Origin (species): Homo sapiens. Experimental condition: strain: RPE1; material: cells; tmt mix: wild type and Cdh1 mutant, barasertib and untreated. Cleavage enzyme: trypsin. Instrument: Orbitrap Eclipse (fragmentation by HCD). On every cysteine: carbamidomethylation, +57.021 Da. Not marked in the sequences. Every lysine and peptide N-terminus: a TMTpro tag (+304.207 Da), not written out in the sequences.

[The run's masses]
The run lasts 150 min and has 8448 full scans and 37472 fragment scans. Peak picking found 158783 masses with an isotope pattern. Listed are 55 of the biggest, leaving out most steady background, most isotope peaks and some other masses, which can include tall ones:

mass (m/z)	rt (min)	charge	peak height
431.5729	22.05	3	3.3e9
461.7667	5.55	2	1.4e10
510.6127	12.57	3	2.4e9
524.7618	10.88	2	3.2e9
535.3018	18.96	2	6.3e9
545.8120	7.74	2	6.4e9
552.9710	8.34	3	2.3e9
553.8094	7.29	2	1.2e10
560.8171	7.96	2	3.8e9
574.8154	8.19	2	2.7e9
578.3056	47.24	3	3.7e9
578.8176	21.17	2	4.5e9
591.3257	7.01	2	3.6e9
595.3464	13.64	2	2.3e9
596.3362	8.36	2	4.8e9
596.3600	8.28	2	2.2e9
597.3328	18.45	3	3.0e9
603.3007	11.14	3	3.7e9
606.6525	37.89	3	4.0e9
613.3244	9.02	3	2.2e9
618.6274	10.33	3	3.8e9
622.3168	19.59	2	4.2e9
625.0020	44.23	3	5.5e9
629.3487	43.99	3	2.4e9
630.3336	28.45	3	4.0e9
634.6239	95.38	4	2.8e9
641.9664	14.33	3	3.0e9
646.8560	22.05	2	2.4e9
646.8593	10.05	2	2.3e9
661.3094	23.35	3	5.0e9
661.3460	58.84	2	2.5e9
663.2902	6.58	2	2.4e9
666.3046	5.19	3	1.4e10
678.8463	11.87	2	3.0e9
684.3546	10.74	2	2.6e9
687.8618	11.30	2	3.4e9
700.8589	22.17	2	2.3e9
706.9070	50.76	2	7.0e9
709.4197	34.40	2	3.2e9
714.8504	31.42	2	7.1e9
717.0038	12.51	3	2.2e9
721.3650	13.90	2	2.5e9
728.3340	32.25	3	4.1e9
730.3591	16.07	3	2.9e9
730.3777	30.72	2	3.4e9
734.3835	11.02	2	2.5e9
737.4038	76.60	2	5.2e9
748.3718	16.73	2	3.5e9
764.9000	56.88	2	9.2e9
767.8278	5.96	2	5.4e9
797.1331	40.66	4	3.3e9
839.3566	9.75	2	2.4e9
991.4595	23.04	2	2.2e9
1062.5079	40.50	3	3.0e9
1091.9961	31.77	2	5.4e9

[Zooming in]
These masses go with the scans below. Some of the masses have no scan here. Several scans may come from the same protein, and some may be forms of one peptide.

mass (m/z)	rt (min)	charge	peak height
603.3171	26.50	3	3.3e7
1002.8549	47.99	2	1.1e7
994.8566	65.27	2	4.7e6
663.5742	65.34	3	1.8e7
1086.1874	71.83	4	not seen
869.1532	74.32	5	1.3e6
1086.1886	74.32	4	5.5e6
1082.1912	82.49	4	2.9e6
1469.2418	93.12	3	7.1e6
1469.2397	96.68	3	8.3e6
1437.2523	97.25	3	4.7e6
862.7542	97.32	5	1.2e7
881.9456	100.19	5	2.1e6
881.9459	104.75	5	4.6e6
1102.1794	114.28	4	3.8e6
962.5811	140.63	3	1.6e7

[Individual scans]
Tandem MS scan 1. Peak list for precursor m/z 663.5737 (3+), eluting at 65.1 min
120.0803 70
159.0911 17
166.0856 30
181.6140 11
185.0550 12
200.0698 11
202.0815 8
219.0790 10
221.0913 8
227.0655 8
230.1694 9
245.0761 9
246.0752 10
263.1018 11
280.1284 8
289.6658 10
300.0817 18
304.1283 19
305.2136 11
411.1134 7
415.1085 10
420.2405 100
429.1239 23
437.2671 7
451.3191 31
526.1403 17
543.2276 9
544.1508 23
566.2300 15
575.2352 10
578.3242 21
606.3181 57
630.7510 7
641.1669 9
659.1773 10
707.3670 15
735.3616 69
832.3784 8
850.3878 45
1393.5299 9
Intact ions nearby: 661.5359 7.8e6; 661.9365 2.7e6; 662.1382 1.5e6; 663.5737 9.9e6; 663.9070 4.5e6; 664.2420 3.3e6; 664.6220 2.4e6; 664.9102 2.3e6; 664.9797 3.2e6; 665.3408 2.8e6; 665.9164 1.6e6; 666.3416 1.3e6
Likeliest peptide: DWEDDS[+79.9663]DEDMSNF
Match confidence: very high
Other contenders: none in contention
Source protein: Prostaglandin E synthase 3 (PTGES3, Q15185)
Ions assigned: 166.0856 (y1+), 280.1284 (y2+), 420.2405 (b1+), 606.3181 (b2+), 735.3616 (b3+), 850.3878 (b4+), 263.1018 (y2-NH3+), 832.3784 (b4-H2O+), 1393.5299 (b9-H3PO4+), 578.3242 (a2+), 707.3670 (a3+), 202.0815 (int(SN)), 219.0790 (int(MS)), 227.0655 (int(ED-H2O)), 245.0761 (int(ED)), 120.0803 (imm. F), 159.0911 (imm. W), 305.2136 (intact tag)

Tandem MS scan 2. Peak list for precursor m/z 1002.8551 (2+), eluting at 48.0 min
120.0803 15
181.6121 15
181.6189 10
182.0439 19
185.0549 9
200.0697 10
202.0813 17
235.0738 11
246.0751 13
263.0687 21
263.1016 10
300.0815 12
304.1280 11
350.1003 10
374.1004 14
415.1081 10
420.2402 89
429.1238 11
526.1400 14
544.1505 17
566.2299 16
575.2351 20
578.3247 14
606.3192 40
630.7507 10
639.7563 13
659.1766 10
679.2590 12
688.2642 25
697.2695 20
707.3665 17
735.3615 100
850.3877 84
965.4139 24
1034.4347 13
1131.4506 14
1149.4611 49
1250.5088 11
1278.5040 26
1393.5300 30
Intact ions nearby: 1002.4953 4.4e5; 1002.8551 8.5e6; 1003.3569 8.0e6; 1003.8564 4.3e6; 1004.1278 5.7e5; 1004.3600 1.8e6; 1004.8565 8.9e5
Relative to scan 1, the neutral mass is about 16.00 Da heavier. Shared peaks include scan 1's b1+, b2+, b3+ and b4+.
Likeliest peptide: DWEDDS[+79.9663]DEDM[+15.9949]SNF
Match confidence: very high
Other contenders: none in contention
Source protein: Prostaglandin E synthase 3 (PTGES3, Q15185)
Ions assigned: 420.2402 (b1+), 606.3192 (b2+), 735.3615 (b3+), 850.3877 (b4+), 965.4139 (b5+), 263.1016 (y2-NH3+), 1034.4347 (b6-H3PO4+), 1149.4611 (b7-H3PO4+), 1278.5040 (b8-H3PO4+), 1393.5300 (b9-H3PO4+), 578.3247 (a2+), 707.3665 (a3+), 202.0813 (int(SN)), 235.0738 (int(M[+15.9949]S)), 263.0687 (int(DM[+15.9949])), 350.1003 (int(DM[+15.9949]S)), 120.0803 (imm. F)

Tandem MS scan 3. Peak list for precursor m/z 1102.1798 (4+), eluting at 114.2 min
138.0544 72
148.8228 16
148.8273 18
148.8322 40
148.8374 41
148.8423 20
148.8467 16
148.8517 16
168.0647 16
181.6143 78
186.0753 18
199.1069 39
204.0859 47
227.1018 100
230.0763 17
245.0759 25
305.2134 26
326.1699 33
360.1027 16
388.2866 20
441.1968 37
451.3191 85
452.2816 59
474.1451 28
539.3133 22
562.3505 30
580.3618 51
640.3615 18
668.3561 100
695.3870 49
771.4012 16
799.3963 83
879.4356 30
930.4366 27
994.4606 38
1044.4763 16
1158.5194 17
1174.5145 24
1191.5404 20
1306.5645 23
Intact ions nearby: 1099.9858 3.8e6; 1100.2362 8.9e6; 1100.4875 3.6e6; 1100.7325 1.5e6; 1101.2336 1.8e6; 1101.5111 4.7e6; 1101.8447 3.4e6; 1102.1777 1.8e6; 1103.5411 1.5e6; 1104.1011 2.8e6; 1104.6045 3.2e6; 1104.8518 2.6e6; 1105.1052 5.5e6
Likeliest peptide: FSEMMNNM[+15.9949]GGDEDVDLPEVDGADDDS[+79.9663]QDS[+79.9663]DDEK
Match confidence: high
Other contenders: none in contention
Source protein: Prostaglandin E synthase 3 (PTGES3, Q15185)
Ions assigned: 451.3191 (y1+), 580.3618 (y2+), 695.3870 (y3+), 452.2816 (b1+), 539.3133 (b2+), 668.3561 (b3+), 799.3963 (b4+), 930.4366 (b5+), 1044.4763 (b6+), 1158.5194 (b7+), 562.3505 (y2-H2O+), 879.4356 (y5-H3PO4+), 994.4606 (y6-H3PO4+), 640.3615 (a3+), 771.4012 (a4+), 199.1069 (int(PE-CO)), 227.1018 (int(PE)), 230.0763 (int(GGD)), 245.0759 (int(DE)), 326.1699 (int(DLP)), 360.1027 (int(DED)), 441.1968 (int(PEVD)), 305.2134 (intact tag)

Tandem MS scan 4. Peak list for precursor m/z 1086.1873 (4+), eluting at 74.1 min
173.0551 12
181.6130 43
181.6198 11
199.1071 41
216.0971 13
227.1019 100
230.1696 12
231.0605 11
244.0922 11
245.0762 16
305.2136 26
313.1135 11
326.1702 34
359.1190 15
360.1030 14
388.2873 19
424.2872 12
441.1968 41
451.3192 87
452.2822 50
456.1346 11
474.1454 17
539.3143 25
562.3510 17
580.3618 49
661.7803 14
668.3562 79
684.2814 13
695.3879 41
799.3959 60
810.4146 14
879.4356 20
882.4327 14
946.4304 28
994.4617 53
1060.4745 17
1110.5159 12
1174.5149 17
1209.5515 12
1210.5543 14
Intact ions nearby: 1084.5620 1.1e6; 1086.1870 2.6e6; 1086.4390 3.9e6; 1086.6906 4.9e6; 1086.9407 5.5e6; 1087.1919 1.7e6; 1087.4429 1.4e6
Compared with scan 3, this peptide measures about 63.97 Da lighter. Shared peaks include scan 3's b1+, b2+, b3+, b4+, y1+, y2+ and y3+.
Likeliest peptide: FSEMM[+15.9949]NNM[+15.9949]GGDEDVDLPEVDGADDDSQDS[+79.9663]DDEK
Match confidence: high
Other contenders: none in contention
Source protein: Prostaglandin E synthase 3 (PTGES3, Q15185)
Ions assigned: 451.3192 (y1+), 580.3618 (y2+), 695.3879 (y3+), 810.4146 (y4+), 452.2822 (b1+), 539.3143 (b2+), 668.3562 (b3+), 799.3959 (b4+), 946.4304 (b5+), 1060.4745 (b6+), 1174.5149 (b7+), 562.3510 (y2-H2O+), 879.4356 (y5-H3PO4+), 994.4617 (y6-H3PO4+), 1209.5515 (y8-H3PO4+), 882.4327 (b5-CH4SO+), 1110.5159 (b7-CH4SO+), 424.2872 (a1+), 173.0551 (int(GD)), 199.1071 (int(PE-CO)), 216.0971 (int(SQ)), 227.1019 (int(PE)), 231.0605 (int(DD)), 244.0922 (int(QD)), 245.0762 (int(DE)), 326.1702 (int(DLP)), 359.1190 (int(GGDE)), 360.1030 (int(DED)), 441.1968 (int(PEVD)), 305.2136 (intact tag), 1210.5543 (y8-H3PO4+ M+1)

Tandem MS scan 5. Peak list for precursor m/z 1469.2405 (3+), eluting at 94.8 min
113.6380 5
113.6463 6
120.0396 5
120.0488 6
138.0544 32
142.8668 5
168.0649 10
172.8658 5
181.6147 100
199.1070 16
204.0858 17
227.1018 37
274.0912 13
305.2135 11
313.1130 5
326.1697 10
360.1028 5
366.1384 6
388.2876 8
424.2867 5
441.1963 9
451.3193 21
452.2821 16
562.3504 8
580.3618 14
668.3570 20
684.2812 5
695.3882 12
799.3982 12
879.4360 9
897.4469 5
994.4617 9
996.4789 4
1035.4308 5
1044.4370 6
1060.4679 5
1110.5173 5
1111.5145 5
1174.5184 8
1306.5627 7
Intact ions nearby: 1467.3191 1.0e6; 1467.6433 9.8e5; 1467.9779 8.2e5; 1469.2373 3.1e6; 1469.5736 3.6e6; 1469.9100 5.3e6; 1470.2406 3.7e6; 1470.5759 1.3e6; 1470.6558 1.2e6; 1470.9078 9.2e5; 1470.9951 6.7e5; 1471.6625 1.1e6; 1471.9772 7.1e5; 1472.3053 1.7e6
Same neutral mass as scan 3, at another charge, but 19 min earlier. A modification may sit on another residue here, which would move the fragments between the two sites. Recurring here: scan 3's b1+, b3+, b4+, y1+, y2+ and y3+.
Likeliest peptide: FSEMM[+15.9949]NNMGGDEDVDLPEVDGADDDS[+79.9663]QDS[+79.9663]DDEK
Match confidence: high
Other contenders: none in contention
Source protein: Prostaglandin E synthase 3 (PTGES3, Q15185)
Ions assigned: 451.3193 (y1+), 580.3618 (y2+), 695.3882 (y3+), 452.2821 (b1+), 668.3570 (b3+), 799.3982 (b4+), 1060.4679 (b6+), 1174.5184 (b7+), 562.3504 (y2-H2O+), 879.4360 (y5-H3PO4+), 994.4617 (y6-H3PO4+), 996.4789 (b6-CH4SO+), 1110.5173 (b7-CH4SO+), 424.2867 (a1+), 326.1697 (int(DLP)), 360.1028 (int(DED)), 441.1963 (int(PEVD)), 305.2135 (intact tag), 1111.5145 (b7-CH4SO+ M+1)

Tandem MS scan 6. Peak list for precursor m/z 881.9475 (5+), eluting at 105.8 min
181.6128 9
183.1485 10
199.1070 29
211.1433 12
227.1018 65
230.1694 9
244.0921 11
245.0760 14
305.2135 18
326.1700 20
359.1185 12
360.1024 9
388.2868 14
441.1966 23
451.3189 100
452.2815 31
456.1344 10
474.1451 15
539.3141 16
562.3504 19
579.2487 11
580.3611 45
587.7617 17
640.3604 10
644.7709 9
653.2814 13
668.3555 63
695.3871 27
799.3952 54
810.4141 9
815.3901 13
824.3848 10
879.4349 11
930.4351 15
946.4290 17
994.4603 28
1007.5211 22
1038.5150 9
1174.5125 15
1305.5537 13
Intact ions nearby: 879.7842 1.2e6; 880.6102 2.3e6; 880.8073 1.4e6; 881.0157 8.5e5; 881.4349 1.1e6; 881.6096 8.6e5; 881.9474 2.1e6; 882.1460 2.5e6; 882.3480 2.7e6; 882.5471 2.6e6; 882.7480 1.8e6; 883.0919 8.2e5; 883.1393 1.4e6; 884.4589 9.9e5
The same neutral mass as scan 5, at another charge, but 11 min later. Shared peaks include scan 5's b1+, b3+, b4+, b7+, y1+, y2+ and y3+.
Likeliest peptide: FSEMM[+15.9949]NNMGGDEDVDLPEVDGADDDS[+79.9663]QDS[+79.9663]DDEK
Match confidence: moderate
Other contenders: FSEM[+15.9949]MNNMGGDEDVDLPEVDGADDDS[+79.9663]QDS[+79.9663]DDEK (very low)
Source protein: Prostaglandin E synthase 3 (PTGES3, Q15185)
Ions assigned, taking the likeliest candidate: 451.3189 (y1+), 580.3611 (y2+), 695.3871 (y3+), 810.4141 (y4+), 452.2815 (b1+), 539.3141 (b2+), 668.3555 (b3+), 799.3952 (b4+), 946.4290 (b5+), 1174.5125 (b7+), 1305.5537 (b8+), 562.3504 (y2-H2O+), 879.4349 (y5-H3PO4+), 994.4603 (y6-H3PO4+), 640.3604 (a3+), 183.1485 (int(LP-CO)), 199.1070 (int(PE-CO)), 211.1433 (int(LP)), 227.1018 (int(PE)), 244.0921 (int(QD)), 245.0760 (int(DE)), 326.1700 (int(DLP)), 359.1185 (int(GGDE)), 360.1024 (int(DED)), 441.1966 (int(PEVD)), 305.2135 (intact tag)

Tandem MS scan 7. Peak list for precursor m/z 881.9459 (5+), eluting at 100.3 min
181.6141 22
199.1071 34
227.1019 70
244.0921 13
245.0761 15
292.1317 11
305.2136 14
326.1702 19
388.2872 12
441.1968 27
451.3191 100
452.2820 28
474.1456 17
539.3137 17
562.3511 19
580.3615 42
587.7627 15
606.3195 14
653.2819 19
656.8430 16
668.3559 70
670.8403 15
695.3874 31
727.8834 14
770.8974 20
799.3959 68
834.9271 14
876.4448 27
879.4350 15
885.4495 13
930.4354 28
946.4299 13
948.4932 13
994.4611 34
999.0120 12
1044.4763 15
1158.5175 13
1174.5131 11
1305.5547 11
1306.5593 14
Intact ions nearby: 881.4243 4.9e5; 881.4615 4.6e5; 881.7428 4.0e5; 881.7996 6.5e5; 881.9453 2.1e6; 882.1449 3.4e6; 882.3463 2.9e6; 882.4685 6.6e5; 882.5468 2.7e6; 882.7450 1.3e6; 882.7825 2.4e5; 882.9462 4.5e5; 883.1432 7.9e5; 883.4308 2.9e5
Same neutral mass as scan 3, in a different charge state, but 14 min earlier. Shared peaks include scan 3's b3+, b4+, b5+, b6+, b7+, y1+, y2+ and y3+.
Likeliest peptide: FSEMMNNM[+15.9949]GGDEDVDLPEVDGADDDS[+79.9663]QDS[+79.9663]DDEK
Match confidence: moderate
Other contenders: FSEMM[+15.9949]NNMGGDEDVDLPEVDGADDDS[+79.9663]QDS[+79.9663]DDEK (very low)
Source protein: Prostaglandin E synthase 3 (PTGES3, Q15185)
Ions assigned, taking the likeliest candidate: 451.3191 (y1+), 580.3615 (y2+), 695.3874 (y3+), 452.2820 (b1+), 539.3137 (b2+), 668.3559 (b3+), 799.3959 (b4+), 930.4354 (b5+), 1044.4763 (b6+), 1158.5175 (b7+), 1305.5547 (b8+), 562.3511 (y2-H2O+), 879.4350 (y5-H3PO4+), 994.4611 (y6-H3PO4+), 199.1071 (int(PE-CO)), 227.1019 (int(PE)), 244.0921 (int(QD)), 245.0761 (int(DE)), 326.1702 (int(DLP)), 441.1968 (int(PEVD)), 305.2136 (intact tag), 1306.5593 (b8+ M+1)

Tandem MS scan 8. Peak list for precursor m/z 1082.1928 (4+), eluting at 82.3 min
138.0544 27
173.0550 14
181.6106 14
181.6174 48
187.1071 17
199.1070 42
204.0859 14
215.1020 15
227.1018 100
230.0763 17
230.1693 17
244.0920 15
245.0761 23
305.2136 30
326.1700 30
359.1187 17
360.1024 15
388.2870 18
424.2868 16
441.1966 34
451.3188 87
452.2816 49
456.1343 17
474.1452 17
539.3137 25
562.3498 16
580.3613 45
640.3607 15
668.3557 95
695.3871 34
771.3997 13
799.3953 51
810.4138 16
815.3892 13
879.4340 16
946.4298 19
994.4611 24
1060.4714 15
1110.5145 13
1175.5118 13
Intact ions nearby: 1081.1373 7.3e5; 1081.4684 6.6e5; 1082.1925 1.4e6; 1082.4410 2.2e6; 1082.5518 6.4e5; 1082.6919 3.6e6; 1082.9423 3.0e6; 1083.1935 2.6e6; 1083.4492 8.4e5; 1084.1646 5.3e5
Compared with scan 4, the neutral mass is about 15.98 Da lighter. Recurring here: scan 4's b3+, b4+, b5+, b6+, y1+, y2+, y3+ and y4+.
Likeliest peptide: FSEMM[+15.9949]NNMGGDEDVDLPEVDGADDDSQDS[+79.9663]DDEK
Match confidence: high
Other contenders: none in contention
Source protein: Prostaglandin E synthase 3 (PTGES3, Q15185)
Ions assigned: 451.3188 (y1+), 580.3613 (y2+), 695.3871 (y3+), 810.4138 (y4+), 452.2816 (b1+), 539.3137 (b2+), 668.3557 (b3+), 799.3953 (b4+), 946.4298 (b5+), 1060.4714 (b6+), 562.3498 (y2-H2O+), 879.4340 (y5-H3PO4+), 994.4611 (y6-H3PO4+), 1110.5145 (b7-CH4SO+), 424.2868 (a1+), 640.3607 (a3+), 771.3997 (a4+), 173.0550 (int(GD)), 187.1071 (int(DV-CO)), 199.1070 (int(PE-CO)), 215.1020 (int(DV)), 227.1018 (int(PE)), 230.0763 (int(GGD)), 244.0920 (int(QD)), 245.0761 (int(DE)), 326.1700 (int(DLP)), 359.1187 (int(GGDE)), 360.1024 (int(DED)), 441.1966 (int(PEVD)), 305.2136 (intact tag)

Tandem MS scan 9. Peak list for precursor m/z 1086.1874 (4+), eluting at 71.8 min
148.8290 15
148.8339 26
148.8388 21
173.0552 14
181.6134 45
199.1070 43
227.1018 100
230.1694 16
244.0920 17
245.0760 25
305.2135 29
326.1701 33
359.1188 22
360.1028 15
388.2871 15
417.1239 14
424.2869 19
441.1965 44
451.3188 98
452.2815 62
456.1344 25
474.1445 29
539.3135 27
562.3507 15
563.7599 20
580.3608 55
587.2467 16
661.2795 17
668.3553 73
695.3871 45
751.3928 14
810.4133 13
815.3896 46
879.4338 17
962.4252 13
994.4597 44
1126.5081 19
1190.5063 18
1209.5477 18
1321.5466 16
The same precursor as scan 4, but 2 min earlier. A modification may sit on another residue here, which would move the fragments between the two sites. Recurring here: scan 4's b1+, b2+, b3+, y1+, y2+, y3+ and y4+.
Likeliest peptide: FSEM[+15.9949]M[+15.9949]NNMGGDEDVDLPEVDGADDDSQDS[+79.9663]DDEK
Match confidence: high
Other contenders: none in contention
Source protein: Prostaglandin E synthase 3 (PTGES3, Q15185)
Ions assigned: 451.3188 (y1+), 580.3608 (y2+), 695.3871 (y3+), 810.4133 (y4+), 452.2815 (b1+), 539.3135 (b2+), 668.3553 (b3+), 815.3896 (b4+), 962.4252 (b5+), 1190.5063 (b7+), 1321.5466 (b8+), 562.3507 (y2-H2O+), 879.4338 (y5-H3PO4+), 994.4597 (y6-H3PO4+), 1209.5477 (y8-H3PO4+), 751.3928 (b4-CH4SO+), 1126.5081 (b7-CH4SO+), 424.2869 (a1+), 173.0552 (int(GD)), 199.1070 (int(PE-CO)), 227.1018 (int(PE)), 244.0920 (int(QD)), 245.0760 (int(DE)), 326.1701 (int(DLP)), 359.1188 (int(GGDE)), 360.1028 (int(DED)), 417.1239 (int(GDED)), 441.1965 (int(PEVD)), 305.2135 (intact tag)

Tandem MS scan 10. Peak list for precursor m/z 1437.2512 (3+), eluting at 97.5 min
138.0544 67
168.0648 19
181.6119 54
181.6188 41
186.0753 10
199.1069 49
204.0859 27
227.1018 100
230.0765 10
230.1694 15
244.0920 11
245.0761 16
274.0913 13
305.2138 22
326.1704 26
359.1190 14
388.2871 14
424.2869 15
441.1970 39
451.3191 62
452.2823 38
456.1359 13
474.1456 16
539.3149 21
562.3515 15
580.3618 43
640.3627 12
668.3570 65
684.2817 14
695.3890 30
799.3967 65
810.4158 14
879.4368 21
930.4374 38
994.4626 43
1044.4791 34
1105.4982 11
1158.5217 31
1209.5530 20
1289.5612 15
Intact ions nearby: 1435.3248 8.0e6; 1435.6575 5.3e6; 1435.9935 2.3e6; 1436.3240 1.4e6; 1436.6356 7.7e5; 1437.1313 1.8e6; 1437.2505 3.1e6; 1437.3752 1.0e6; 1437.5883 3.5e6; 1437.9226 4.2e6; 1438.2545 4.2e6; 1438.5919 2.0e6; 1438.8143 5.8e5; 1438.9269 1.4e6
Against scan 8, the neutral mass is about 16.01 Da lighter. The peaks in common include that scan's b1+, b2+, b3+, b4+, y1+, y2+, y3+ and y4+. Moved by the same mass: scan 8's b5+ to 930.4374, b6+ to 1044.4791.
Likeliest peptide: FSEMMNNMGGDEDVDLPEVDGADDDSQDS[+79.9663]DDEK
Match confidence: high
Other contenders: none in contention
Source protein: Prostaglandin E synthase 3 (PTGES3, Q15185)
Ions assigned: 451.3191 (y1+), 580.3618 (y2+), 695.3890 (y3+), 810.4158 (y4+), 452.2823 (b1+), 539.3149 (b2+), 668.3570 (b3+), 799.3967 (b4+), 930.4374 (b5+), 1044.4791 (b6+), 1158.5217 (b7+), 1289.5612 (b8+), 562.3515 (y2-H2O+), 879.4368 (y5-H3PO4+), 994.4626 (y6-H3PO4+), 1209.5530 (y8-H3PO4+), 424.2869 (a1+), 640.3627 (a3+), 199.1069 (int(PE-CO)), 227.1018 (int(PE)), 230.0765 (int(GGD)), 244.0920 (int(QD)), 245.0761 (int(DE)), 326.1704 (int(DLP)), 359.1190 (int(GGDE)), 441.1970 (int(PEVD)), 305.2138 (intact tag)

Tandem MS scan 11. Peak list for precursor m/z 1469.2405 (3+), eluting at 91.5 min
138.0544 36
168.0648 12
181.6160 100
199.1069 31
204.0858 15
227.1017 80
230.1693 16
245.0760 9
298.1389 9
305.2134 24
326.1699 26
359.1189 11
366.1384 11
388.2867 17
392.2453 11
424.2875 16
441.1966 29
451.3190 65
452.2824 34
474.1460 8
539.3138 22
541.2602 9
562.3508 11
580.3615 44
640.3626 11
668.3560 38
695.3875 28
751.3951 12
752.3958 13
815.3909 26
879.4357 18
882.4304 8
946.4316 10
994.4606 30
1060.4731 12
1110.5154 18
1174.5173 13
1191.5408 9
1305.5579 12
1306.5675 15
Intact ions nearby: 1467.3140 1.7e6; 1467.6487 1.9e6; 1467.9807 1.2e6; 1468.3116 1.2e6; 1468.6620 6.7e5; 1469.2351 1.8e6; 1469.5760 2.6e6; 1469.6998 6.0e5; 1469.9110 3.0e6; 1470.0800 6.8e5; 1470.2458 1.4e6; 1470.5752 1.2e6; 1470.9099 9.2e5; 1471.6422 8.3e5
The same precursor as scan 5, but 3 min earlier. A modification may sit on another residue here, which would move the fragments between the two sites. Recurring here: that scan's b1+, b3+, b6+, b7+, y1+, y2+ and y3+.
Likeliest peptide: FSEM[+15.9949]MNNMGGDEDVDLPEVDGADDDS[+79.9663]QDS[+79.9663]DDEK
Match confidence: high
Other contenders: none in contention
Source protein: Prostaglandin E synthase 3 (PTGES3, Q15185)
Ions assigned: 451.3190 (y1+), 580.3615 (y2+), 695.3875 (y3+), 452.2824 (b1+), 539.3138 (b2+), 668.3560 (b3+), 815.3909 (b4+), 946.4316 (b5+), 1060.4731 (b6+), 1174.5173 (b7+), 1305.5579 (b8+), 562.3508 (y2-H2O+), 879.4357 (y5-H3PO4+), 994.4606 (y6-H3PO4+), 751.3951 (b4-CH4SO+), 882.4304 (b5-CH4SO+), 1110.5154 (b7-CH4SO+), 424.2875 (a1+), 640.3626 (a3+), 199.1069 (int(PE-CO)), 227.1017 (int(PE)), 245.0760 (int(DE)), 326.1699 (int(DLP)), 359.1189 (int(GGDE)), 441.1966 (int(PEVD)), 305.2134 (intact tag), 1306.5675 (b8+ M+1)

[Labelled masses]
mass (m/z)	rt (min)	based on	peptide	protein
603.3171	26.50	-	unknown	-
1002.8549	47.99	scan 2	DWEDDS[+79.9663]DEDM[+15.9949]SNF	PTGES3
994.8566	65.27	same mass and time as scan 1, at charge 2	DWEDDS[+79.9663]DEDMSNF	PTGES3
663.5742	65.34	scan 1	DWEDDS[+79.9663]DEDMSNF	PTGES3
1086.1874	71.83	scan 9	FSEM[+15.9949]M[+15.9949]NNMGGDEDVDLPEVDGADDDSQDS[+79.9663]DDEK	PTGES3
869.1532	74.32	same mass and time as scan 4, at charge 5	FSEMM[+15.9949]NNM[+15.9949]GGDEDVDLPEVDGADDDSQDS[+79.9663]DDEK	PTGES3
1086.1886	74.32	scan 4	FSEMM[+15.9949]NNM[+15.9949]GGDEDVDLPEVDGADDDSQDS[+79.9663]DDEK	PTGES3
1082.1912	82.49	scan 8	FSEMM[+15.9949]NNMGGDEDVDLPEVDGADDDSQDS[+79.9663]DDEK	PTGES3
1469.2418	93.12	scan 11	FSEM[+15.9949]MNNMGGDEDVDLPEVDGADDDS[+79.9663]QDS[+79.9663]DDEK	PTGES3
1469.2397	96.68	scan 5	FSEMM[+15.9949]NNMGGDEDVDLPEVDGADDDS[+79.9663]QDS[+79.9663]DDEK	PTGES3
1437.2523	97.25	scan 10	FSEMMNNMGGDEDVDLPEVDGADDDSQDS[+79.9663]DDEK	PTGES3
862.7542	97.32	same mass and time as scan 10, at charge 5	FSEMMNNMGGDEDVDLPEVDGADDDSQDS[+79.9663]DDEK	PTGES3
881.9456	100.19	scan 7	FSEMMNNM[+15.9949]GGDEDVDLPEVDGADDDS[+79.9663]QDS[+79.9663]DDEK (site uncertain)	PTGES3
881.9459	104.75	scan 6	FSEMM[+15.9949]NNMGGDEDVDLPEVDGADDDS[+79.9663]QDS[+79.9663]DDEK (site uncertain)	PTGES3
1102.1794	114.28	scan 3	FSEMMNNM[+15.9949]GGDEDVDLPEVDGADDDS[+79.9663]QDS[+79.9663]DDEK	PTGES3
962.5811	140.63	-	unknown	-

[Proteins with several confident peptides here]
- Scans 1, 2, 3, 4, 5, 6, 7, 8, 9, 10 and 11: 2 peptides of Prostaglandin E synthase 3 (PTGES3, Q15185). These scans cover residues 108-120 and 123-155 of its 160 residues.